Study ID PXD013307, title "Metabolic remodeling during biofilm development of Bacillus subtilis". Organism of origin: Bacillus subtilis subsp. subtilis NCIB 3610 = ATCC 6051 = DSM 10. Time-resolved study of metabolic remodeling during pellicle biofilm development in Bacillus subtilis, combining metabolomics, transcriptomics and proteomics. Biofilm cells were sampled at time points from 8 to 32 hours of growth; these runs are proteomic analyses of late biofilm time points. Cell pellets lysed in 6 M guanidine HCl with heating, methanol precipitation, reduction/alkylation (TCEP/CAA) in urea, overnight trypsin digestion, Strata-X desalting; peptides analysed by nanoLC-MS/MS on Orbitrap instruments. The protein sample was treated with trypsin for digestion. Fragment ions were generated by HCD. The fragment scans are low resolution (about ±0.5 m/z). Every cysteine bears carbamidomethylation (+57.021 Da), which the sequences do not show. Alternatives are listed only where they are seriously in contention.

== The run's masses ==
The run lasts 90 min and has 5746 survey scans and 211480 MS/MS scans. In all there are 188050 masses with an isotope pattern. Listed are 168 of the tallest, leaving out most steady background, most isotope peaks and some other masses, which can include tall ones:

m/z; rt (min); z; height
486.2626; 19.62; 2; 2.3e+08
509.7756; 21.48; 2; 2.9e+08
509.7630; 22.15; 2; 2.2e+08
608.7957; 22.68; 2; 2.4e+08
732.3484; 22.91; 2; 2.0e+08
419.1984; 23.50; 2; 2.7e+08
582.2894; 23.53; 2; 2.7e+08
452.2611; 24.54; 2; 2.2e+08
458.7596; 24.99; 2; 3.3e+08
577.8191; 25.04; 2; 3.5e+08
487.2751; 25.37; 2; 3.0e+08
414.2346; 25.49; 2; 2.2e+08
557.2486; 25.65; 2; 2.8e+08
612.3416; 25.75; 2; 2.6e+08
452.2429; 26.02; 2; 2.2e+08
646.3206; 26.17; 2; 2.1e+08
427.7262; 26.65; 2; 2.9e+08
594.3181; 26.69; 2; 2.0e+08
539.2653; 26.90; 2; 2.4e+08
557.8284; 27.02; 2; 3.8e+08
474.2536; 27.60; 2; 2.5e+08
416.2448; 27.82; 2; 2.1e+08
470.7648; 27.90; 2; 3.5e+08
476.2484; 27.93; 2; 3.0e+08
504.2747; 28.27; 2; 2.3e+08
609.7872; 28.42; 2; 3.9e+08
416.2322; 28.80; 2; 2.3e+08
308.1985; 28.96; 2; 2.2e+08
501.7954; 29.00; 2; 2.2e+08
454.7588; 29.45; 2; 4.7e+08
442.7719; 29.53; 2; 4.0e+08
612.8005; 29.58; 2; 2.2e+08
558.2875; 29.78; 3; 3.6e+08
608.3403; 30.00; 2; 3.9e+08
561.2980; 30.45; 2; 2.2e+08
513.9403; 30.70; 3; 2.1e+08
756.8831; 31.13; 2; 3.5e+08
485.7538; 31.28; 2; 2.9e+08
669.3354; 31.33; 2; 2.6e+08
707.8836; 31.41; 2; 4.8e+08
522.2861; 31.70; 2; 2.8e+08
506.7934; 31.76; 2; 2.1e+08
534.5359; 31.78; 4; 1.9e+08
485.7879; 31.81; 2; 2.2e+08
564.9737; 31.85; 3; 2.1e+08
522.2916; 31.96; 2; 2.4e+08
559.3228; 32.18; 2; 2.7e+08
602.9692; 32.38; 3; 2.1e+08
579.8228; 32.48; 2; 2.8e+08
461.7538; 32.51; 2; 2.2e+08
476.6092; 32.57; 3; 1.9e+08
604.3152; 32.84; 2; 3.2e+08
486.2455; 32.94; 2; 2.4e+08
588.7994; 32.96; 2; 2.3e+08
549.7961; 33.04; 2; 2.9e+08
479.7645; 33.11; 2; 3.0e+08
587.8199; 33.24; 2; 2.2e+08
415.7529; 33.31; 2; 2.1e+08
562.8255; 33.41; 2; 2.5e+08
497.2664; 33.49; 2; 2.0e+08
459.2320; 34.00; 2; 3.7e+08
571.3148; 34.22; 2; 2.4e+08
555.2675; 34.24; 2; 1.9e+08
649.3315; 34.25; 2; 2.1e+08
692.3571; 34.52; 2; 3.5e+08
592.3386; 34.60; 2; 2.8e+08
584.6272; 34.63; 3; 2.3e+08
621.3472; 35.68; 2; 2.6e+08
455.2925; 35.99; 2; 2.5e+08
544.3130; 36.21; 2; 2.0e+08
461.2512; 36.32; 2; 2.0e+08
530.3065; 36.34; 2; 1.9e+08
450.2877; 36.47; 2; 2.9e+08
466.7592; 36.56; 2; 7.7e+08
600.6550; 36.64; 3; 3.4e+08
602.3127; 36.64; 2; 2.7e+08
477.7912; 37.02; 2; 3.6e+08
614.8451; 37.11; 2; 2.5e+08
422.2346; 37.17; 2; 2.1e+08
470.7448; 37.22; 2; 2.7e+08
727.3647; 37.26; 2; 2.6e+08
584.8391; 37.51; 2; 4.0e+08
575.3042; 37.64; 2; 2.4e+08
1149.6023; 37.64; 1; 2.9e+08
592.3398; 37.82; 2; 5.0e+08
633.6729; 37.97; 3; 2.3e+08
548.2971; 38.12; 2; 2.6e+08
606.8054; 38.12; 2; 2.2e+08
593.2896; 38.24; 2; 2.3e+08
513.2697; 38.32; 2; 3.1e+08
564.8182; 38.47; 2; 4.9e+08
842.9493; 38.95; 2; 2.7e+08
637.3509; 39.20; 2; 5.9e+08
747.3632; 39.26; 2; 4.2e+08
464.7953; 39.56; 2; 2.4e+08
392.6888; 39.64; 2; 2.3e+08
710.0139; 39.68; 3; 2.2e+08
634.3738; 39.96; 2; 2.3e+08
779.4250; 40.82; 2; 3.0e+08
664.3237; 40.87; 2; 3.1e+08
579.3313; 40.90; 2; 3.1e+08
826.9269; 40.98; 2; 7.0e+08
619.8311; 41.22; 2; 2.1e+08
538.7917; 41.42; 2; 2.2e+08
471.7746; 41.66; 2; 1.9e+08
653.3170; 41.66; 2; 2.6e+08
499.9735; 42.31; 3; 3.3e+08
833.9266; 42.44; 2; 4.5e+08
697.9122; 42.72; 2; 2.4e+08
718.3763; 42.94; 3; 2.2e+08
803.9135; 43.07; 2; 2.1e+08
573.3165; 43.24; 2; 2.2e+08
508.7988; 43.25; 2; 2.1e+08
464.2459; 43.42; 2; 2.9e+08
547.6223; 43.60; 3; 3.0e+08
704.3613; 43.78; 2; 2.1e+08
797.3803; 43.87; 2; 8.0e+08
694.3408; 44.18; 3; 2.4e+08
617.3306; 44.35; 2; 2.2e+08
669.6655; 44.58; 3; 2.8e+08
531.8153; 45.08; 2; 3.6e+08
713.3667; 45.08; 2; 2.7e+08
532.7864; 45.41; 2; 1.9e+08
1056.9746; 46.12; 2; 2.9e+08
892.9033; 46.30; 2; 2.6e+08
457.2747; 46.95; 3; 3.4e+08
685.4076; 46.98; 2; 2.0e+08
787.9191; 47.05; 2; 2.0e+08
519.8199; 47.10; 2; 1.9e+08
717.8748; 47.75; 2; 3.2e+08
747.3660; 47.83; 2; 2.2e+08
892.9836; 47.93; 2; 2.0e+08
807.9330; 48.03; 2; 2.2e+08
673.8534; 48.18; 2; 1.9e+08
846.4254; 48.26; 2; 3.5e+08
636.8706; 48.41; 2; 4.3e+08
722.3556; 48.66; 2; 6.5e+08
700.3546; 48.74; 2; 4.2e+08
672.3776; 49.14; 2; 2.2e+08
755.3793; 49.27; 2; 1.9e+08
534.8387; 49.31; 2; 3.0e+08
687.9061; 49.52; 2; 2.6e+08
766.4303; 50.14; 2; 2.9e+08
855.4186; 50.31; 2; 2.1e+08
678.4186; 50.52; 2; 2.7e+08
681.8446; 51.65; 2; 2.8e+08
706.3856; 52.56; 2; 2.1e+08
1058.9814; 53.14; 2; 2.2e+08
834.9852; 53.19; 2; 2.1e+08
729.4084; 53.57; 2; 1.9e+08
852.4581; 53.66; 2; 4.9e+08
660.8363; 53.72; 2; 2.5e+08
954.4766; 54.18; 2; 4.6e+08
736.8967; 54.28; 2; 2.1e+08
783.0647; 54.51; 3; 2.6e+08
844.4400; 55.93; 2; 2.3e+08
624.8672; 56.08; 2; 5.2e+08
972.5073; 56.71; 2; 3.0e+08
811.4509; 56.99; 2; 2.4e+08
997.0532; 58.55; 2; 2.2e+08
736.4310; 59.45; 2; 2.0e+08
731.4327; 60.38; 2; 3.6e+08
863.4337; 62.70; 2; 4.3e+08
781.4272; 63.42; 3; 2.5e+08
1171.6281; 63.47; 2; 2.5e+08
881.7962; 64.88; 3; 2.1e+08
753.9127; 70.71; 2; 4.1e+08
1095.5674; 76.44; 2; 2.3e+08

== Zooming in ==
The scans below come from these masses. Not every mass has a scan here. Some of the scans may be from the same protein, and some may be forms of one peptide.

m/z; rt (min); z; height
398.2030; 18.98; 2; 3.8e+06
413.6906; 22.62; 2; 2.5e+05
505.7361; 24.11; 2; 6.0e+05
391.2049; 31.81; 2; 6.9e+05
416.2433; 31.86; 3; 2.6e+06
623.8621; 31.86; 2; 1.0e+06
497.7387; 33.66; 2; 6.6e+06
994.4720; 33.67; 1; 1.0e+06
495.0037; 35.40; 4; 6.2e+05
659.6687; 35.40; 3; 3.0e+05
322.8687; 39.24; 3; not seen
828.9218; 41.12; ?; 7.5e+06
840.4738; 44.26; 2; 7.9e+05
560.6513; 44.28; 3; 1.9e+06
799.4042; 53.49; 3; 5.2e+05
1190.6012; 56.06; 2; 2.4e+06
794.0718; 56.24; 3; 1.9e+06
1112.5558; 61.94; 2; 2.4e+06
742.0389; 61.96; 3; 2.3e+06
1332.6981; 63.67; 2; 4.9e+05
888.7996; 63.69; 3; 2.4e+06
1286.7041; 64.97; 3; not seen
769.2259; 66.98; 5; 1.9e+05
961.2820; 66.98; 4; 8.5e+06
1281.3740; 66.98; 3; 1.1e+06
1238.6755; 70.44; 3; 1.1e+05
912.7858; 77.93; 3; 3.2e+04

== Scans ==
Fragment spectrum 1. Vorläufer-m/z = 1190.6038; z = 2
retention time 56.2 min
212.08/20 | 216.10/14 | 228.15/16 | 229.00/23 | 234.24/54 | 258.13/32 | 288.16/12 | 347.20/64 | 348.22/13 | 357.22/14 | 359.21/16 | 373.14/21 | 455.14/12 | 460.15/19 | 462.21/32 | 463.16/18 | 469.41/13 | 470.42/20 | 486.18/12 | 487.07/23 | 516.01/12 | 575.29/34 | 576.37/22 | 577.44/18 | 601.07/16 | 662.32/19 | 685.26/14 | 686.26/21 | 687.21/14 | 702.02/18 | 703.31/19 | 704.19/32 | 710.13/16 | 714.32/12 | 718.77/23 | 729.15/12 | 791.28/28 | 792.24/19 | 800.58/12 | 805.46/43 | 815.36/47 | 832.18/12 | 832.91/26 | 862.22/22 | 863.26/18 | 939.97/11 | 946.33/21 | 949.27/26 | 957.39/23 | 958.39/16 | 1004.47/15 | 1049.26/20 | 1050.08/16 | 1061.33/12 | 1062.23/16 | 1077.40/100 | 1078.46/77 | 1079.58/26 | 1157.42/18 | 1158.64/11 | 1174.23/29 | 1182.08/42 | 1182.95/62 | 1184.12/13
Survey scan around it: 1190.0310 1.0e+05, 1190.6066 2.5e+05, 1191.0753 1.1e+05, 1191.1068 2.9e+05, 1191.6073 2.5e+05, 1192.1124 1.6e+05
Assignment: RMNIFEASQPNFLEQLDLSK
P(correct): 99%
From: Thiazole synthase (thiG, O31618)
Peak assignments: b9 = 1077.40 | b9 M+1 = 1078.46 | y3 = 347.20 | y2 = 234.24 | y7-17 = 815.36 | y5 = 575.29 | y4 = 462.21 | b6 = 791.28 | b8 = 949.27 | a4 = 487.07 | b7 = 862.22 | y6-17 = 686.26 | b5 = 662.32 | y6 = 703.31 | b6 M+1 = 792.24 | b10-17 = 1157.42 | y6-18 = 685.26 | y2-18 = 216.10 | b2 = 288.16 | y7 = 832.18

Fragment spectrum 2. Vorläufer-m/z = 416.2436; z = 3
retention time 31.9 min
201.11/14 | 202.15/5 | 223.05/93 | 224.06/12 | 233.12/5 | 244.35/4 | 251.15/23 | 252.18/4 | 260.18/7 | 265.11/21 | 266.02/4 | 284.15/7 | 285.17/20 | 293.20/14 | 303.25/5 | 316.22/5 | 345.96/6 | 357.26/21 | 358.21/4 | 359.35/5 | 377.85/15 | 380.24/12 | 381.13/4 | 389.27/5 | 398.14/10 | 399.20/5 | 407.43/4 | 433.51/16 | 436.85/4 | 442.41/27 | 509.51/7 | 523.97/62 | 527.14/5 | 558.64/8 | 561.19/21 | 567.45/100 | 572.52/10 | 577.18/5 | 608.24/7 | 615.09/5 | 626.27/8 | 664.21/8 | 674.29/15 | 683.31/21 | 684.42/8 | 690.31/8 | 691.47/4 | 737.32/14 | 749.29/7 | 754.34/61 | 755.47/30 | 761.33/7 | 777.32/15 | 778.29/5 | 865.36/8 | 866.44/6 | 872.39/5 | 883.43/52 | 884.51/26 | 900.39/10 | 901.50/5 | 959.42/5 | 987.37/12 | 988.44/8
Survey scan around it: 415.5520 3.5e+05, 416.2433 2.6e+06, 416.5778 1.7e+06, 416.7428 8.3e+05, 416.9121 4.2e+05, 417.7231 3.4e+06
Assignment: LSYEAGRIPLK
P(correct): 99%
From: Thiazole synthase (thiG, O31618)
Peak assignments: y10^2 = 567.45 | y9^2 = 523.97 | y7 = 754.34 | y8 = 883.43 | y7 M+1 = 755.47 | y8^2 = 442.41 | y8 M+1 = 884.51 | y6 = 683.31 | y3 = 357.26 | b7 = 777.32 | y7^2 = 377.85 | b2 = 201.11 | b9 = 987.37 | b7-18^2 = 380.24 | y6 M+1 = 684.42 | y5 = 626.27 | b9 M+1 = 988.44 | y2 = 260.18 | b7^2 = 389.27 | b8-18 = 872.39 | b7 M+1 = 778.29 | y3 M+1 = 358.21

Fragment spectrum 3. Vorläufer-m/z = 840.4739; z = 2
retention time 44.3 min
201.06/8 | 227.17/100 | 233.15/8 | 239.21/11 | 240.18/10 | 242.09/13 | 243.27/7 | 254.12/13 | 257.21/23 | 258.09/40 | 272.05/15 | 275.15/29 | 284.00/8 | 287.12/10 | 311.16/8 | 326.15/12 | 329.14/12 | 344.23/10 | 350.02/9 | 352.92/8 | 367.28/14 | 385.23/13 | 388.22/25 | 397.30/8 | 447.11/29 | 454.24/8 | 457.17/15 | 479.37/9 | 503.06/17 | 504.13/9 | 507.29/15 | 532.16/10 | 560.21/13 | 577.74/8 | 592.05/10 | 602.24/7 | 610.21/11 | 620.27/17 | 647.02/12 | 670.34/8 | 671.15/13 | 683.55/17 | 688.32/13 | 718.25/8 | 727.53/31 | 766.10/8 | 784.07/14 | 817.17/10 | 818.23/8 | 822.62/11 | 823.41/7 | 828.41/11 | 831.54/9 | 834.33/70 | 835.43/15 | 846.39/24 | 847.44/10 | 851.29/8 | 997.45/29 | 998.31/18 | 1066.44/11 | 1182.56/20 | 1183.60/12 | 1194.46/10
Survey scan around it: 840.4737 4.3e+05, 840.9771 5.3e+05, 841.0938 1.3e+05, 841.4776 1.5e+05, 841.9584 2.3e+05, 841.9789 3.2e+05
Assignment: LLLGTGKYPSFDIQK
P(correct): 99%
From: Thiazole synthase (thiG, O31618)
Peak assignments: b2 = 227.17 | y7 = 834.33 | y2-17 = 258.09 | y13^2 = 727.53 | y2 = 275.15 | y8 = 997.45 | y3 = 388.22 | b8 = 846.39 | y2-18 = 257.21 | y10 = 1182.56 | y8 M+1 = 998.31 | y7 M+1 = 835.43 | y14^2 = 784.07 | y10 M+1 = 1183.60 | b8-18 = 828.41 | y10^2 = 592.05 | b8 M+1 = 847.44 | prec-18^2 = 831.54 | b4 = 397.30 | y13-18^2 = 718.25

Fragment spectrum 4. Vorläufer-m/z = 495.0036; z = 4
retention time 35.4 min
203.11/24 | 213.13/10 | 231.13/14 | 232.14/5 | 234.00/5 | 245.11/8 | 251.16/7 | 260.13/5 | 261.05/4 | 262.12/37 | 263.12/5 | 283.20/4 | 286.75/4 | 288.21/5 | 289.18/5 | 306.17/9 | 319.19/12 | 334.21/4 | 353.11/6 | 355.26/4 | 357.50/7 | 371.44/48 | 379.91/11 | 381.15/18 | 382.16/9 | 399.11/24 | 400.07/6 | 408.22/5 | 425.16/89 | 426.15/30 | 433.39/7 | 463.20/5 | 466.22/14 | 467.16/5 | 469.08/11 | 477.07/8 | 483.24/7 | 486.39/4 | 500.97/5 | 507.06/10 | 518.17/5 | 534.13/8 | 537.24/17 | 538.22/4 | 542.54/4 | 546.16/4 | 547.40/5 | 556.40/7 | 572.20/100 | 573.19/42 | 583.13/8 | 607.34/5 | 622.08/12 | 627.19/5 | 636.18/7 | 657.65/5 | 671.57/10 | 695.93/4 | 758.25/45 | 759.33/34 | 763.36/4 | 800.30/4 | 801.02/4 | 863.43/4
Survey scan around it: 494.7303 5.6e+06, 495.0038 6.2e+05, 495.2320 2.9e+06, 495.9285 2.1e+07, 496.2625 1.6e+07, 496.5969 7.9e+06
Assignment: VMFPIHDHHGAVVAFSGR
P(correct): 99%
From: DNA primase (dnaG, P05096)
Peak assignments: a2 = 203.11 | y5 = 537.24 | y4 = 466.22 | b2 = 231.13 | y3 = 319.19 | b11^2 = 622.08 | y11^3 = 379.91 | b2-18 = 213.13 | b12^2 = 671.57 | y15^3 = 534.13 | y4 M+1 = 467.16 | y5 M+1 = 538.22 | y9 = 863.43

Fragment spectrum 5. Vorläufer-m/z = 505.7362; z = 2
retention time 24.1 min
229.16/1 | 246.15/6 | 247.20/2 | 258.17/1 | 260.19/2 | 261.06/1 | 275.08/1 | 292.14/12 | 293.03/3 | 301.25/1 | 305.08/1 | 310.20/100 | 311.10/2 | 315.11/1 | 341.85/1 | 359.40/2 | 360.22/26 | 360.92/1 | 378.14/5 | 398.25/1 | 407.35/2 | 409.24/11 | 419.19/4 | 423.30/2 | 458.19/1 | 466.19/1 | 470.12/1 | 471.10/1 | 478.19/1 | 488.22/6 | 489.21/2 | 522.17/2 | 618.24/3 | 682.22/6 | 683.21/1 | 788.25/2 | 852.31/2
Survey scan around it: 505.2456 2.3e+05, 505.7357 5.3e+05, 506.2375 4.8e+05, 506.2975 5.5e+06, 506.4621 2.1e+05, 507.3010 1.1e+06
Assignment: ASGLCDM(ox)IK
P(correct): 90%
From: Thiazole synthase (thiG, O31618)
Peak assignments: y5 = 682.22 | y7 = 852.31 | y5 M+1 = 683.21

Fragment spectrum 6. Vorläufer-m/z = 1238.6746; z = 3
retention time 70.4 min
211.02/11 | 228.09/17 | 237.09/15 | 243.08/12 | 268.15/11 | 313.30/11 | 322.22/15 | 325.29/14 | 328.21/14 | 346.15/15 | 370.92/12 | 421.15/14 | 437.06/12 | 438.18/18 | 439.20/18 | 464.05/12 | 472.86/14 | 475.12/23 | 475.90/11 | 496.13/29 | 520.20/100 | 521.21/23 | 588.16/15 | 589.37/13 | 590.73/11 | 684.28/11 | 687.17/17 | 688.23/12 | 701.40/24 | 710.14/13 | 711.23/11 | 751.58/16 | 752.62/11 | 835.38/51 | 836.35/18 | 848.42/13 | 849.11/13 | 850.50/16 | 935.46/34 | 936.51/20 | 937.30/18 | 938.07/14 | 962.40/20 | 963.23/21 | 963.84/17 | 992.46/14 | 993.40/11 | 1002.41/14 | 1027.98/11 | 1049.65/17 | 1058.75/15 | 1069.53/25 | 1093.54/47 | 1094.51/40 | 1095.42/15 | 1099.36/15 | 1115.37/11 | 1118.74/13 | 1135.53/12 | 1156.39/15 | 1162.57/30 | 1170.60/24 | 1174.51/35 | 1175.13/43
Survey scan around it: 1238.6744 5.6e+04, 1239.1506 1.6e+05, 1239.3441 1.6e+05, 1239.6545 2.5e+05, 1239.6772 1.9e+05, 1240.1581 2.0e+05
Assignment: LEELGVHAIMPGASPIGSGQGILNPLNLSFIIEQAK
P(correct): 90%
From: Thiazole synthase (thiG, O31618)
Peak assignments: b10 = 1093.54 | b10 M+1 = 1094.51 | y8 = 935.46 | y10 = 1162.57 | y6 = 701.40 | y4 = 475.12 | b9 = 962.40 | y8 M+1 = 936.51 | y5 = 588.16 | y3 = 346.15 | b21-18^2 = 992.46 | y7 = 848.42 | b2 = 243.08 | y6-17 = 684.28

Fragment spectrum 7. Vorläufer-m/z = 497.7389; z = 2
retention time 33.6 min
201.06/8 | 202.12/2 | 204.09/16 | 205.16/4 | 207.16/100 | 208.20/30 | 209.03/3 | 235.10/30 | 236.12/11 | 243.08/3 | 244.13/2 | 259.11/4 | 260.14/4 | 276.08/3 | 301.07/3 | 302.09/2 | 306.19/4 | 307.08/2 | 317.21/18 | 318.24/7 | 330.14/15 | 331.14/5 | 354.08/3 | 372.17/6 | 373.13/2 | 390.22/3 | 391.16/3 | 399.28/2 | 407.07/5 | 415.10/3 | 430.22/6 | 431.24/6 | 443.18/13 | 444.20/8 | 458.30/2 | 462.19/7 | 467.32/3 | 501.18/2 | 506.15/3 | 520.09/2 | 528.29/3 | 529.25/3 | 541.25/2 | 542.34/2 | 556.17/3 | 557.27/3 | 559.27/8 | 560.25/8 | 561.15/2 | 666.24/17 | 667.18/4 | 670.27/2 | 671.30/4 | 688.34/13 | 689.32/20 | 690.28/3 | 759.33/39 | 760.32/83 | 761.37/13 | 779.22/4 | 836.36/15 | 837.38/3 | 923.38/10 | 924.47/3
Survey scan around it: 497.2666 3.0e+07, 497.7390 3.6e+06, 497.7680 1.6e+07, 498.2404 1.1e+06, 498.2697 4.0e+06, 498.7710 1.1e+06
Assignment: ASGLCDMIK
P(correct): 90%
From: Thiazole synthase (thiG, O31618)
Peak assignments: y5 = 666.24 | y7 = 836.36 | y8 = 923.38 | y6 = 779.22 | y5 M+1 = 667.18 | y2 = 260.14 | y7 M+1 = 837.38 | y4 = 506.15 | y8 M+1 = 924.47 | y3 = 391.16 | y2-17 = 243.08

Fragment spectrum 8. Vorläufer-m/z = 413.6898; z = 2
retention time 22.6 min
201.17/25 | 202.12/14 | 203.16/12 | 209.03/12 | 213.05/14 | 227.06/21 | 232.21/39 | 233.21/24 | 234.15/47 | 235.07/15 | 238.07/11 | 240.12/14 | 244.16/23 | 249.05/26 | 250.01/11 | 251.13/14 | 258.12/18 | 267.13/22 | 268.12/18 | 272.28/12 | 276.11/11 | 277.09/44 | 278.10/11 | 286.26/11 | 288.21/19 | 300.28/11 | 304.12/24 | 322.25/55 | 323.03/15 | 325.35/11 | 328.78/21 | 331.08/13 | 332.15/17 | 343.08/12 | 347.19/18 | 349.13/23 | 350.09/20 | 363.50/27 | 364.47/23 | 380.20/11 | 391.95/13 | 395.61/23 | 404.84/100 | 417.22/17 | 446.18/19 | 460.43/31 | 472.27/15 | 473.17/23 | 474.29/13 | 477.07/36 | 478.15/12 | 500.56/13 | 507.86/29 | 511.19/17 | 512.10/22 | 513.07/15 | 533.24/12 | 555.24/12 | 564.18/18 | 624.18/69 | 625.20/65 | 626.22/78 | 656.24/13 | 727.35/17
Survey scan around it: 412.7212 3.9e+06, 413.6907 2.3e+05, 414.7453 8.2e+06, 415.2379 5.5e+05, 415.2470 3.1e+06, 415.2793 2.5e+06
Assignment: none found

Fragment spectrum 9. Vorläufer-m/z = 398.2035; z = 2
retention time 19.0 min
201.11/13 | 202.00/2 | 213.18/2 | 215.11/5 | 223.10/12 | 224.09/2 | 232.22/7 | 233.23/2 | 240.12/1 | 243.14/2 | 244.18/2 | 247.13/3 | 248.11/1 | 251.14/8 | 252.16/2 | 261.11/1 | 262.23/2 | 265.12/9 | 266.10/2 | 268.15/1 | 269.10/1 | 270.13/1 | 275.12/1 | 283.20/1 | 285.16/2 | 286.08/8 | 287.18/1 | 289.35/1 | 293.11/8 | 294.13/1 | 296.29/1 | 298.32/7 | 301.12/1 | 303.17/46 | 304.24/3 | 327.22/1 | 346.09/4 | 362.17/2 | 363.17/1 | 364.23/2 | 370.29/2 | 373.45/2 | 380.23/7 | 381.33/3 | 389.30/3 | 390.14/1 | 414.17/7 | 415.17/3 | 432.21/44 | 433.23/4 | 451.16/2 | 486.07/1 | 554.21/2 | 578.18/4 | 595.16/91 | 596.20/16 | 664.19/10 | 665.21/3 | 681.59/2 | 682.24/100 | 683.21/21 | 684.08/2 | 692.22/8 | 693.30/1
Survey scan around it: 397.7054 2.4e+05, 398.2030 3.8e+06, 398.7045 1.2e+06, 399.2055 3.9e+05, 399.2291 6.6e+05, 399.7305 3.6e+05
Against scan 2, the neutral mass is about 451.32 Da lighter. Shared peaks include scan 2's b2. Shifted by that mass, divided by the ion's charge: scan 2's y6 to 232.22 (y2 here), y7 to 303.17 (y3 here), y8 to 432.21 (y4 here), y9^2 to 298.32 (y5^2 here).
Assignment: LSYEAGR
P(correct): 99%
From: Thiazole synthase (thiG, O31618)
Peak assignments: y6 = 682.24 | y5 = 595.16 | y3 = 303.17 | y4 = 432.21 | y6 M+1 = 683.21 | y5 M+1 = 596.20 | b2 = 201.11 | y6-18 = 664.19 | y3-17 = 286.08 | y5^2 = 298.32 | y4-18 = 414.17 | y2 = 232.22 | y2-17 = 215.11 | y4 M+1 = 433.23 | b3-18 = 346.09 | y5-17 = 578.18 | prec-18^2 = 389.30 | b3 = 364.23

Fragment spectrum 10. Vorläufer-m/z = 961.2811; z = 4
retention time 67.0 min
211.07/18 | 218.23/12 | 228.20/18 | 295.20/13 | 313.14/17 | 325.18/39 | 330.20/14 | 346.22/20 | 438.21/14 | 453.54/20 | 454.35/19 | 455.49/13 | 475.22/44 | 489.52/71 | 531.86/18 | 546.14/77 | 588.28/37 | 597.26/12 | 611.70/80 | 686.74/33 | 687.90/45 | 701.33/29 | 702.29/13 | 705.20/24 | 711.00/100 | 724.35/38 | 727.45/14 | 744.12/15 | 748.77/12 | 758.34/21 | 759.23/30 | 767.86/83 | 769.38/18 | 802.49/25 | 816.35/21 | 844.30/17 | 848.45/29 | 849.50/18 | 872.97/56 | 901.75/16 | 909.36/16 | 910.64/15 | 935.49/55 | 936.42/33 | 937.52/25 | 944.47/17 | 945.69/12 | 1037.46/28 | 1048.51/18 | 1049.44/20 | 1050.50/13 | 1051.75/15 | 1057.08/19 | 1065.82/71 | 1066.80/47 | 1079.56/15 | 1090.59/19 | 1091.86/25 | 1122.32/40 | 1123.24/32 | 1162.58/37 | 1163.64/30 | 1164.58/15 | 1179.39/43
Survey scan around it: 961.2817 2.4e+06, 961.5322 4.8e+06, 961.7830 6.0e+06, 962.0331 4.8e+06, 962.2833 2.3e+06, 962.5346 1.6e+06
Compared with scan 6, the neutral mass is about 128.09 Da heavier. Shared peaks include scan 6's y3, y4, y5, y6, y7, y8 and y10. Moved by the same mass: scan 6's b9 to 1090.59 (b10 here).
Assignment: KLEELGVHAIMPGASPIGSGQGILNPLNLSFIIEQAK
P(correct): 99%
From: Thiazole synthase (thiG, O31618)
Peak assignments: b22^3 = 711.00 | b15^2 = 767.86 | b9^2 = 489.52 | b22^2 = 1065.82 | b17^2 = 872.97 | y8 = 935.49 | y4 = 475.22 | b23^2 = 1122.32 | b14^2 = 724.35 | y10 = 1162.58 | y5 = 588.28 | y8 M+1 = 936.42 | y10 M+1 = 1163.64 | y6 = 701.33 | y7 = 848.45 | b21^2 = 1037.46 | b16^2 = 816.35 | y3 = 346.22 | b10 = 1090.59 | b7 = 769.38 | y7 M+1 = 849.50 | y9 = 1048.51 | b19^2 = 944.47 | y6 M+1 = 702.29 | y2 = 218.23

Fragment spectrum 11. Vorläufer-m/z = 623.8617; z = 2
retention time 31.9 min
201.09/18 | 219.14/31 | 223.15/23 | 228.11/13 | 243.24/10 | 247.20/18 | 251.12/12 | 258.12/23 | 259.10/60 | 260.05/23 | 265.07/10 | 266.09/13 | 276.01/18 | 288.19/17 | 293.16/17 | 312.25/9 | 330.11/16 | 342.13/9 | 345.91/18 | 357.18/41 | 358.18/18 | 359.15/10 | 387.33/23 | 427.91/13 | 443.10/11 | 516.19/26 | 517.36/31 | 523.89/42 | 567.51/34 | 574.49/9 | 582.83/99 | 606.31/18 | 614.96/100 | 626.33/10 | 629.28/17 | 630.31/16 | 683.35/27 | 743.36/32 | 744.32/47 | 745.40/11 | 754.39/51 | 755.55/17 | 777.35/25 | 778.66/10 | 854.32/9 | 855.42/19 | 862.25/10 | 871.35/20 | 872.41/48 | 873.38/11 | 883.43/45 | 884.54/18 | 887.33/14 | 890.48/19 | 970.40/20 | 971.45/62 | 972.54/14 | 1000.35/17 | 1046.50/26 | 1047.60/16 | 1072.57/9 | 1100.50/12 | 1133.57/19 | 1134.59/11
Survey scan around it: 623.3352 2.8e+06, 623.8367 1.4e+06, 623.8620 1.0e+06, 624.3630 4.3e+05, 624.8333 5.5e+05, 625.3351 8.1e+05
The same neutral mass as scan 2, in a different charge state and at about the same time. The peaks in common include scan 2's b7, y3, y5, y6, y7, y8, y9^2 and y10^2.
Assignment: LSYEAGRIPLK
P(correct): 99%
From: Thiazole synthase (thiG, O31618)
Peak assignments: prec-18^2 = 614.96 | y7 = 754.39 | b8-18 = 872.41 | y8 = 883.43 | y9^2 = 523.89 | y3 = 357.18 | y10^2 = 567.51 | y6 = 683.35 | y9 = 1046.50 | b7 = 777.35 | b9-17 = 970.40 | y10 = 1133.57 | b8 = 890.48 | y8 M+1 = 884.54 | b2 = 201.09 | y7 M+1 = 755.55 | y9 M+1 = 1047.60 | b10 = 1100.50 | y10 M+1 = 1134.59 | y5 = 626.33 | y6^2 = 342.13 | a10 = 1072.57

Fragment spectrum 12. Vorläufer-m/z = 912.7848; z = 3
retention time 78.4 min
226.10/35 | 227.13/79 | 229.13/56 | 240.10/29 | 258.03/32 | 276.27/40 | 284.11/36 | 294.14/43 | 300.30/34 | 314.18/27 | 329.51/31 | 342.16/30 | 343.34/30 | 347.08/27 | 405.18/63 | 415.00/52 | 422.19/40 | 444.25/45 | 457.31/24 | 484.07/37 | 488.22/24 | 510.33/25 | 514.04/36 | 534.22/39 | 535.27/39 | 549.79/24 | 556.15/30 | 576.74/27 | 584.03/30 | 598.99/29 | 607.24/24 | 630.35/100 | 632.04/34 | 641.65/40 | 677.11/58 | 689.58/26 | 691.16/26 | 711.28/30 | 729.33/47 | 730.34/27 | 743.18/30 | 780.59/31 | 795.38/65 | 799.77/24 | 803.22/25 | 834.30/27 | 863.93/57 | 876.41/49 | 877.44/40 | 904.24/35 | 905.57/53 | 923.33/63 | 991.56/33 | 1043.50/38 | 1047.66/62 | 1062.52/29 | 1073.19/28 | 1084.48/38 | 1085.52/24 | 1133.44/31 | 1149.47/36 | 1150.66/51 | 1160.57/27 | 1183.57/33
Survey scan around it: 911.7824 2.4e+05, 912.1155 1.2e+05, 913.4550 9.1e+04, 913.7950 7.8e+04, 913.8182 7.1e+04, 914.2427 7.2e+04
Assignment: unassigned

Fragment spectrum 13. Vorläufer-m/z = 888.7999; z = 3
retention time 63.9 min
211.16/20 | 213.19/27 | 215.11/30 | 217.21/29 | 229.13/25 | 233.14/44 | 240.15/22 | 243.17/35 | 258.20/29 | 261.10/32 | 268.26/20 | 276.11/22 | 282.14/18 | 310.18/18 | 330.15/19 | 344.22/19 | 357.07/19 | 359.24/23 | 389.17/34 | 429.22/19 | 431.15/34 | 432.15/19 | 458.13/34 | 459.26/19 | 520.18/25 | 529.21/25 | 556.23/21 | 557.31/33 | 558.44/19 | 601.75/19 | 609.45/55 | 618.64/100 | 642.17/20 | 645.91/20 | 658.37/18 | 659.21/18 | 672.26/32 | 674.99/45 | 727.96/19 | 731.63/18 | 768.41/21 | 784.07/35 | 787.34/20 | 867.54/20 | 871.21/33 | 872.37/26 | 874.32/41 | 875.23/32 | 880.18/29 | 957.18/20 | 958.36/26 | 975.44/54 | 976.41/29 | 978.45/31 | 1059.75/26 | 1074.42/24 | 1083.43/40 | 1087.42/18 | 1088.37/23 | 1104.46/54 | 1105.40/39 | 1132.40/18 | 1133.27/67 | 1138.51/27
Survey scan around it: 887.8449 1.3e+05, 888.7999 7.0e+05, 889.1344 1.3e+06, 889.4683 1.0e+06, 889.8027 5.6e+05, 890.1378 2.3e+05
Assignment: ASEQLLEEGFIVLPYTSDDVVLAR
P(correct): 99%
From: Thiazole synthase (thiG, O31618)
Peak assignments: y9 = 975.44 | b10 = 1104.46 | y12^2 = 674.99 | y8 = 874.32 | b10 M+1 = 1105.40 | y4 = 458.13 | y5 = 557.31 | y6 = 672.26 | y9 M+1 = 976.41 | y10 = 1138.51 | y9-17 = 958.36 | b5 = 529.21 | y3 = 359.24 | y7 = 787.34 | b6 = 642.17 | b10-17 = 1087.42 | b12^2 = 659.21

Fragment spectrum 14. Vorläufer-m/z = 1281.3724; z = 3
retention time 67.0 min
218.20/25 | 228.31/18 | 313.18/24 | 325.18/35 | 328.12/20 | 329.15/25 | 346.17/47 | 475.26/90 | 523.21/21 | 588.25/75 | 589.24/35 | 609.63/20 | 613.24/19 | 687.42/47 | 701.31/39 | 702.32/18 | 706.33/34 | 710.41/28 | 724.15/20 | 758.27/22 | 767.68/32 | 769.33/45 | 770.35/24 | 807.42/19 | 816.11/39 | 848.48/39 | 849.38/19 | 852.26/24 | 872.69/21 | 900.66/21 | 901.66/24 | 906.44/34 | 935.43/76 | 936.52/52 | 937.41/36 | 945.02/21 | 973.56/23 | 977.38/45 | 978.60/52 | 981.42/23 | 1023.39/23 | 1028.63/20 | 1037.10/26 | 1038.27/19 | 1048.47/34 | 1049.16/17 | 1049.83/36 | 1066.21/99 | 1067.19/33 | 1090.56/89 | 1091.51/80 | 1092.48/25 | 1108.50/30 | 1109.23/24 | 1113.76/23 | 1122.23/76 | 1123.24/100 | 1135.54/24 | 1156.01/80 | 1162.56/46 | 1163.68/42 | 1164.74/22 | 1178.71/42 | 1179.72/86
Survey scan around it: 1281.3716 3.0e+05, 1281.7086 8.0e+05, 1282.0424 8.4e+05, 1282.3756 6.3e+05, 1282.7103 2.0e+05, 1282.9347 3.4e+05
Same neutral mass as scan 10, at another charge and at about the same time. The peaks in common include scan 10's y3, y4, y5, y6, y7, y8, y9 and y10.
Assignment: KLEELGVHAIMPGASPIGSGQGILNPLNLSFIIEQAK
P(correct): 99%
From: Thiazole synthase (thiG, O31618)
Peak assignments: b33^3 = 1123.24 | y4 = 475.26 | b10 = 1090.56 | b23^2 = 1122.23 | y8 = 935.43 | y5 = 588.25 | y8 M+1 = 936.52 | y3 = 346.17 | y10 = 1162.56 | b9 = 977.38 | b7 = 769.33 | y10 M+1 = 1163.68 | b24^2 = 1178.71 | y7 = 848.48 | b16^2 = 816.11 | y6 = 701.31 | y20^2 = 1049.83 | y5 M+1 = 589.24 | b8 = 906.44 | y9 = 1048.47 | b21^2 = 1037.10 | y2 = 218.20 | y3-17 = 329.15 | b7 M+1 = 770.35 | b17^2 = 872.69 | y3-18 = 328.12 | b14^2 = 724.15 | b5 = 613.24 | y7 M+1 = 849.38 | y6 M+1 = 702.32

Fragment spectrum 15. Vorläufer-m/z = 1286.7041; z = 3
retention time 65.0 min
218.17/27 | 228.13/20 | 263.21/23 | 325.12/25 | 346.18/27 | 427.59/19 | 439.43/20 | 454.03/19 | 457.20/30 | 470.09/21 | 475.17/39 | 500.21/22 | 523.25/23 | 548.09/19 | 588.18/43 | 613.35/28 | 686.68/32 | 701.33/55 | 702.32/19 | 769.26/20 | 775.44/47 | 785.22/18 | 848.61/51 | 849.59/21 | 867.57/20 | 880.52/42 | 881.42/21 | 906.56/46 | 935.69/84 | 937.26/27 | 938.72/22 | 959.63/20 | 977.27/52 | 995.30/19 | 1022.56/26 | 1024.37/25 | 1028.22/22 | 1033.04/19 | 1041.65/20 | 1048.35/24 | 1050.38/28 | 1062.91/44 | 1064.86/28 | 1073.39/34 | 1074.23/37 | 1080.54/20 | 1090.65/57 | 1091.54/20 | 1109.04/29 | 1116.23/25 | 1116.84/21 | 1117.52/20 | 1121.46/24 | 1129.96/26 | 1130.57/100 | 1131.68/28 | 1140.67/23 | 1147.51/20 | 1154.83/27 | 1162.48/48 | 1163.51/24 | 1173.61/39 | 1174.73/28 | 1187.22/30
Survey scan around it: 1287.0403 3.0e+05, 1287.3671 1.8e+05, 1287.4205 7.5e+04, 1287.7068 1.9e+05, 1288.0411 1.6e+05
Compared with scan 14, this peptide measures about 16.00 Da heavier. The peaks in common include scan 14's y3, y4, y5, y6, y7, y8, y9 and y10. Shifted by that mass, divided by the ion's charge: scan 14's b17^2 to 880.52, b23^2 to 1130.57.
Assignment: KLEELGVHAIM(ox)PGASPIGSGQGILNPLNLSFIIEQAK
P(correct): 98%
From: Thiazole synthase (thiG, O31618)
Peak assignments: b23^2 = 1130.57 | y8 = 935.69 | b10 = 1090.65 | y6 = 701.33 | y7 = 848.61 | y10 = 1162.48 | b15^2 = 775.44 | b8 = 906.56 | y5 = 588.18 | b17^2 = 880.52 | y4 = 475.17 | b22^2 = 1073.39 | y20^2 = 1050.38 | b5 = 613.35 | y2 = 218.17 | y3 = 346.18 | y10 M+1 = 1163.51 | y9 = 1048.35 | b4 = 500.21 | y7 M+1 = 849.59 | b7 = 769.26 | b10 M+1 = 1091.54 | y6 M+1 = 702.32 | b8^2 = 454.03

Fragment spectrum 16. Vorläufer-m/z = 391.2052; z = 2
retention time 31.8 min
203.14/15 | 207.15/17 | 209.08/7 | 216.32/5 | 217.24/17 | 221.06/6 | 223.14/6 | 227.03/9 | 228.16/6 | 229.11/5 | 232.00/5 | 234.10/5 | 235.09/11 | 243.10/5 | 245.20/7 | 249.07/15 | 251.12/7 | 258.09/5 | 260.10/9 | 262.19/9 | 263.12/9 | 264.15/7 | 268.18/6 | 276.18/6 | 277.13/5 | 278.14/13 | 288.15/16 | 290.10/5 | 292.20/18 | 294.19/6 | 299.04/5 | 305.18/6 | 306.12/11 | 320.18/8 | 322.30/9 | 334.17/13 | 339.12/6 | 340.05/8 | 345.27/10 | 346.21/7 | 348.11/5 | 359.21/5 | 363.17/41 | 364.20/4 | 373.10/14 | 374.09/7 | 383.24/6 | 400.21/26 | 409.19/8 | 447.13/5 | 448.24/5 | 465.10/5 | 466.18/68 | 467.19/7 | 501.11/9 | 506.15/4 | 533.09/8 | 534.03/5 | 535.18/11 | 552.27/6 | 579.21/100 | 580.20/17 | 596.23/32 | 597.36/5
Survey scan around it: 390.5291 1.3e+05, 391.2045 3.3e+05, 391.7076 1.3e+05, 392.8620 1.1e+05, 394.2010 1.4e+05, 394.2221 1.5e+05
Assignment: AMLGSFR
P(correct): 90%
From: Stage V sporulation protein M (spoVM, P37817)
Peak assignments: y5 = 579.21 | y4 = 466.18 | y5 M+1 = 580.20 | a3 = 288.15 | b2 = 203.14 | b4 = 373.10 | y2 = 322.30 | y3 = 409.19 | y4 M+1 = 467.19 | y4-18 = 448.24

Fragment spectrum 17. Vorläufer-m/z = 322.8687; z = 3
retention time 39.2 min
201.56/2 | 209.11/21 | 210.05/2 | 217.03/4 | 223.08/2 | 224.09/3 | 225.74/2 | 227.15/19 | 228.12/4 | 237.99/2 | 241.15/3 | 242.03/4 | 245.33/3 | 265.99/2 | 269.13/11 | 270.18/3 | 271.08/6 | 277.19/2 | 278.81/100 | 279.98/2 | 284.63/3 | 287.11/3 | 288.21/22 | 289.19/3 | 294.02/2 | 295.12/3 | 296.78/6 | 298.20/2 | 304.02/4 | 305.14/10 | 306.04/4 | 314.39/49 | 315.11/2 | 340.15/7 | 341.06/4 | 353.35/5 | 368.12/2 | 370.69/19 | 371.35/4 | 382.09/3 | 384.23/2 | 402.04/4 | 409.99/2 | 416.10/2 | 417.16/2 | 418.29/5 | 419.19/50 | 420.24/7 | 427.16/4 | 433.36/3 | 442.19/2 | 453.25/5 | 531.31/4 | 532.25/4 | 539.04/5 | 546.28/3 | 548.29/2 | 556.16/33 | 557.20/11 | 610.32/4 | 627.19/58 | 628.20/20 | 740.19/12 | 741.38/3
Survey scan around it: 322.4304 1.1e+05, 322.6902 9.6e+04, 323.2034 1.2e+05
Assignment: LLLAHMLR
P(correct): 99%
From: DNA primase (dnaG, P05096)
Peak assignments: y4^2 = 278.81 | y5 = 627.19 | y3 = 419.19 | y5^2 = 314.39 | y4 = 556.16 | y2 = 288.21 | b2-18 = 209.11 | y5 M+1 = 628.20 | y6^2 = 370.69 | b2 = 227.15 | y6 = 740.19 | y4 M+1 = 557.20 | y3 M+1 = 420.24 | y2-17 = 271.08 | y7^2 = 427.16 | y6 M+1 = 741.38 | b5 = 548.29

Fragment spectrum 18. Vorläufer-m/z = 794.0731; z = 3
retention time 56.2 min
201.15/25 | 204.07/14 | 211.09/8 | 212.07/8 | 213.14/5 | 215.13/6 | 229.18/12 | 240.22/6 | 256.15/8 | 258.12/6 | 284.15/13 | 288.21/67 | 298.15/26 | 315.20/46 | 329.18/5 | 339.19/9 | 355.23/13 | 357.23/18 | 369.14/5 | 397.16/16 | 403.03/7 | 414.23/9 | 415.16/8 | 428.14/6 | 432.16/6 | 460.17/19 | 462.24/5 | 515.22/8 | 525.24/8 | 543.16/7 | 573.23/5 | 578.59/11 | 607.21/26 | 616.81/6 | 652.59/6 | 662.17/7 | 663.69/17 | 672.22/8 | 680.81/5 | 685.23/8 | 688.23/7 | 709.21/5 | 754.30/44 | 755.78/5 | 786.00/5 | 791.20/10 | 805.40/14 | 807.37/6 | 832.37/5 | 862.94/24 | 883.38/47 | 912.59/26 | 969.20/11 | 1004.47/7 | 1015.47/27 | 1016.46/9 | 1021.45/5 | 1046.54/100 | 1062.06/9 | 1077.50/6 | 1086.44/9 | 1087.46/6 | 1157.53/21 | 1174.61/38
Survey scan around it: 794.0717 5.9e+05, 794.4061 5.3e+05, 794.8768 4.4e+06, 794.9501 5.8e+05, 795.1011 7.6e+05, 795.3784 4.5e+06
Same neutral mass as scan 1, in a different charge state and at about the same time. The peaks in common include scan 1's b2, b6, b9, y4 and y7.
Assignment: RMNIFEASQPNFLEQLDLSK
P(correct): 95%
From: Thiazole synthase (thiG, O31618)
Peak assignments: y18^2 = 1046.54 | b2 = 288.21 | b10 = 1174.61 | b6 = 791.20 | b4 = 515.22 | b9 = 1077.50 | y11^2 = 652.59 | y3-18 = 329.18 | y4 = 462.24 | y7 = 832.37

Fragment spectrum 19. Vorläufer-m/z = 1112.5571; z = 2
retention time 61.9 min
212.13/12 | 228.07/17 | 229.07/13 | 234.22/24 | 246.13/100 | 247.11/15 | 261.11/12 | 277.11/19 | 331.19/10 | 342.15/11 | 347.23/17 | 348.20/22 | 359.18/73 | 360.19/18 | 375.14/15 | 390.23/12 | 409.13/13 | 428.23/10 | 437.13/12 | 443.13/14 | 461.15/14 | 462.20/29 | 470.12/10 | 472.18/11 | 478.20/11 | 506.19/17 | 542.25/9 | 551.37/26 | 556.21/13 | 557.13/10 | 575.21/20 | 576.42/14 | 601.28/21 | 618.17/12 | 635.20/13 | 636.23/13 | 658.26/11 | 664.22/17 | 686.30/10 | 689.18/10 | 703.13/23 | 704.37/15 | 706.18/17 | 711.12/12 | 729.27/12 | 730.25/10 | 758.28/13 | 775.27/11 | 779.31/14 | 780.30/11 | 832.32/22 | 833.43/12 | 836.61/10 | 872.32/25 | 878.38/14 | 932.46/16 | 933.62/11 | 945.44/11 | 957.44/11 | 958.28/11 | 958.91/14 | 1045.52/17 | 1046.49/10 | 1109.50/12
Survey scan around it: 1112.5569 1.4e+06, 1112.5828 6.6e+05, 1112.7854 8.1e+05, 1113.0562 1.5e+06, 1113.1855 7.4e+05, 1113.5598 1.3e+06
Against scan 1, the neutral mass is about 156.09 Da lighter. The peaks in common include scan 1's y2, y3, y4, y5 and y7. Moved by the same mass: that scan's b5 to 506.19 (b4 here), b6 to 635.20 (b5 here), b7 to 706.18 (b6 here).
Assignment: MNIFEASQPNFLEQLDLSK
P(correct): 99%
From: Thiazole synthase (thiG, O31618)
Peak assignments: b2 = 246.13 | b3 = 359.18 | y4 = 462.20 | y2 = 234.22 | y7 = 832.32 | y5 = 575.21 | b3 M+1 = 360.19 | b2-18 = 228.07 | b4 = 506.19 | b6 = 706.18 | y3 = 347.23 | b5 = 635.20 | y7 M+1 = 833.43 | b5-17 = 618.17 | b3-17 = 342.15 | a4 = 478.20 | y8 = 945.44 | b7-18 = 775.27 | a3 = 331.19 | y6-17 = 686.30 | b6-17 = 689.18

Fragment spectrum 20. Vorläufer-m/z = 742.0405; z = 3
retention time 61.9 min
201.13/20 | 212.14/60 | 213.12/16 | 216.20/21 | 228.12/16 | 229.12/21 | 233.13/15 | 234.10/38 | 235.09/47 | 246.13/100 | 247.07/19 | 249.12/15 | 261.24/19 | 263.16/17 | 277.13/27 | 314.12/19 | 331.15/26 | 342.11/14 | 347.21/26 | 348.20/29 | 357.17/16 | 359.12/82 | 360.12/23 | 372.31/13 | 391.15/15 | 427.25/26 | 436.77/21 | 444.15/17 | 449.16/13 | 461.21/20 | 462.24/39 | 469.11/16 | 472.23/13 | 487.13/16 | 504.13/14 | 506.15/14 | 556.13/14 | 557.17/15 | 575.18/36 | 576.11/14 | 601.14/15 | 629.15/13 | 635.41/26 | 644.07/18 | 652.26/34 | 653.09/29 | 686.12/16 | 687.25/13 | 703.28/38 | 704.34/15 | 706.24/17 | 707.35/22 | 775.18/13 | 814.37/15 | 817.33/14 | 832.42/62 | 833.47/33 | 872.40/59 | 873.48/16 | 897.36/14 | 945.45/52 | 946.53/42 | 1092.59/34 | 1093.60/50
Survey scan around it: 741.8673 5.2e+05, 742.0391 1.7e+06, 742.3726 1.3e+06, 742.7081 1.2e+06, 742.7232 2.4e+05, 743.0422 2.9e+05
Same neutral mass as scan 19, in a different charge state and at about the same time. Recurring here: scan 19's b4, b6, y2, y3, y4, y5, y7 and y8.
Assignment: MNIFEASQPNFLEQLDLSK
P(correct): 99%
From: Thiazole synthase (thiG, O31618)
Peak assignments: b2 = 246.13 | b3 = 359.12 | y7 = 832.42 | y8 = 945.45 | y4 = 462.24 | y2 = 234.10 | y6 = 703.28 | y5 = 575.18 | y11^2 = 652.26 | y9 = 1092.59 | y7 M+1 = 833.47 | a3 = 331.15 | y3 = 347.21 | b3 M+1 = 360.12 | b6 = 706.24 | y7-18 = 814.37 | y6 M+1 = 704.34 | b3-17 = 342.11 | b4 = 506.15 | y5 M+1 = 576.11

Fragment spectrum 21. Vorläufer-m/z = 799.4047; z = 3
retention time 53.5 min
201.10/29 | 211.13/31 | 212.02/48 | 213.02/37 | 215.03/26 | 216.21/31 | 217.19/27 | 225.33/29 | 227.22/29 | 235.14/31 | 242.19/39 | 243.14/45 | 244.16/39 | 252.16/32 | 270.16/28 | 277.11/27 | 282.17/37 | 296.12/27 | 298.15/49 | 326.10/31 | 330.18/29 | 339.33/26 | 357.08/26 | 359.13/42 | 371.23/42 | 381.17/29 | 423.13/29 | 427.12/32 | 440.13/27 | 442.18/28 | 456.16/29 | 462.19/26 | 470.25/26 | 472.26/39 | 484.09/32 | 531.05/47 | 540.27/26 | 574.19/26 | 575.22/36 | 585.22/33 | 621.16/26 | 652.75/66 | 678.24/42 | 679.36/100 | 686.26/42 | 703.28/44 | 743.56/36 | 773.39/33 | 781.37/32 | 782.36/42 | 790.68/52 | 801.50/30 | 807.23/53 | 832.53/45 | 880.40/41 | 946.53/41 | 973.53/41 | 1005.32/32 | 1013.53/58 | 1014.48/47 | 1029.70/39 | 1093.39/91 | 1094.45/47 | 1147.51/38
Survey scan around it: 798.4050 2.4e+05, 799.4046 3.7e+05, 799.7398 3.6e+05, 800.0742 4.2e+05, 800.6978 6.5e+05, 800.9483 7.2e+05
Relative to scan 18, this peptide measures about 15.99 Da heavier. Shared peaks include that scan's y4. Moved by the same mass: scan 18's b6 to 807.23, b9 to 1093.39.
Assignment: RM(ox)NIFEASQPNFLEQLDLSK
P(correct): 99%
From: Thiazole synthase (thiG, O31618)
Peak assignments: b9 = 1093.39 | b11^2 or y11^2 = 652.75 | b6 = 807.23 | b9 M+1 = 1094.45 | y6 = 703.28 | b5 = 678.24 | y5 = 575.22 | y3-17 = 330.18 | b7^2 = 440.13 | y4 = 462.19

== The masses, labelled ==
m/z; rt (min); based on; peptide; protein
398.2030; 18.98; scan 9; LSYEAGR; thiG
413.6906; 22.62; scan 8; no label; -
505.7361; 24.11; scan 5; ASGLCDM(ox)IK; thiG
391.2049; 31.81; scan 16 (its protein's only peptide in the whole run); AMLGSFR; spoVM (rests on one peptide)
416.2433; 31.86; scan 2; LSYEAGRIPLK; thiG
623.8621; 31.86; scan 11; LSYEAGRIPLK; thiG
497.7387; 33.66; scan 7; ASGLCDMIK; thiG
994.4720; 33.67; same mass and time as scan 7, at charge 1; ASGLCDMIK; thiG
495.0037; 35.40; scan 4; VMFPIHDHHGAVVAFSGR; dnaG
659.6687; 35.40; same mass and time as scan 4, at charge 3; VMFPIHDHHGAVVAFSGR; dnaG
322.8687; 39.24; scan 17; LLLAHMLR; dnaG
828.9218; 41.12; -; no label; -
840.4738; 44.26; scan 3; LLLGTGKYPSFDIQK; thiG
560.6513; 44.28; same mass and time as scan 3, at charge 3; LLLGTGKYPSFDIQK; thiG
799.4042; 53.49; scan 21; RM(ox)NIFEASQPNFLEQLDLSK; thiG
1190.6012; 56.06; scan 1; RMNIFEASQPNFLEQLDLSK; thiG
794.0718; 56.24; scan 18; RMNIFEASQPNFLEQLDLSK; thiG
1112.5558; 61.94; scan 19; MNIFEASQPNFLEQLDLSK; thiG
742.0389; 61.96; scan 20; MNIFEASQPNFLEQLDLSK; thiG
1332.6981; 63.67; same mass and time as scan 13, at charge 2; ASEQLLEEGFIVLPYTSDDVVLAR; thiG
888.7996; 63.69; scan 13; ASEQLLEEGFIVLPYTSDDVVLAR; thiG
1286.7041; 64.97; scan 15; KLEELGVHAIM(ox)PGASPIGSGQGILNPLNLSFIIEQAK; thiG
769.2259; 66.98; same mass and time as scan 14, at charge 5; KLEELGVHAIMPGASPIGSGQGILNPLNLSFIIEQAK; thiG
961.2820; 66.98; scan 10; KLEELGVHAIMPGASPIGSGQGILNPLNLSFIIEQAK; thiG
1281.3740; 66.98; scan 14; KLEELGVHAIMPGASPIGSGQGILNPLNLSFIIEQAK; thiG
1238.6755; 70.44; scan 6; LEELGVHAIMPGASPIGSGQGILNPLNLSFIIEQAK; thiG
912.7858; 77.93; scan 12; no label; -

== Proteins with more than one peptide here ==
- Scans 1, 2, 3, 5, 6, 7, 9, 10, 11, 13, 14, 15, 18, 19, 20 and 21: 9 peptides of Thiazole synthase (thiG, O31618). These scans cover residues 15-29, 46-65, 90-98, 118-178 and 232-242 of its 256 residues.
- Scans 4 and 17: 2 peptides of DNA primase (dnaG, P05096). These scans cover residues 207-224 and 473-480 of its 603 residues.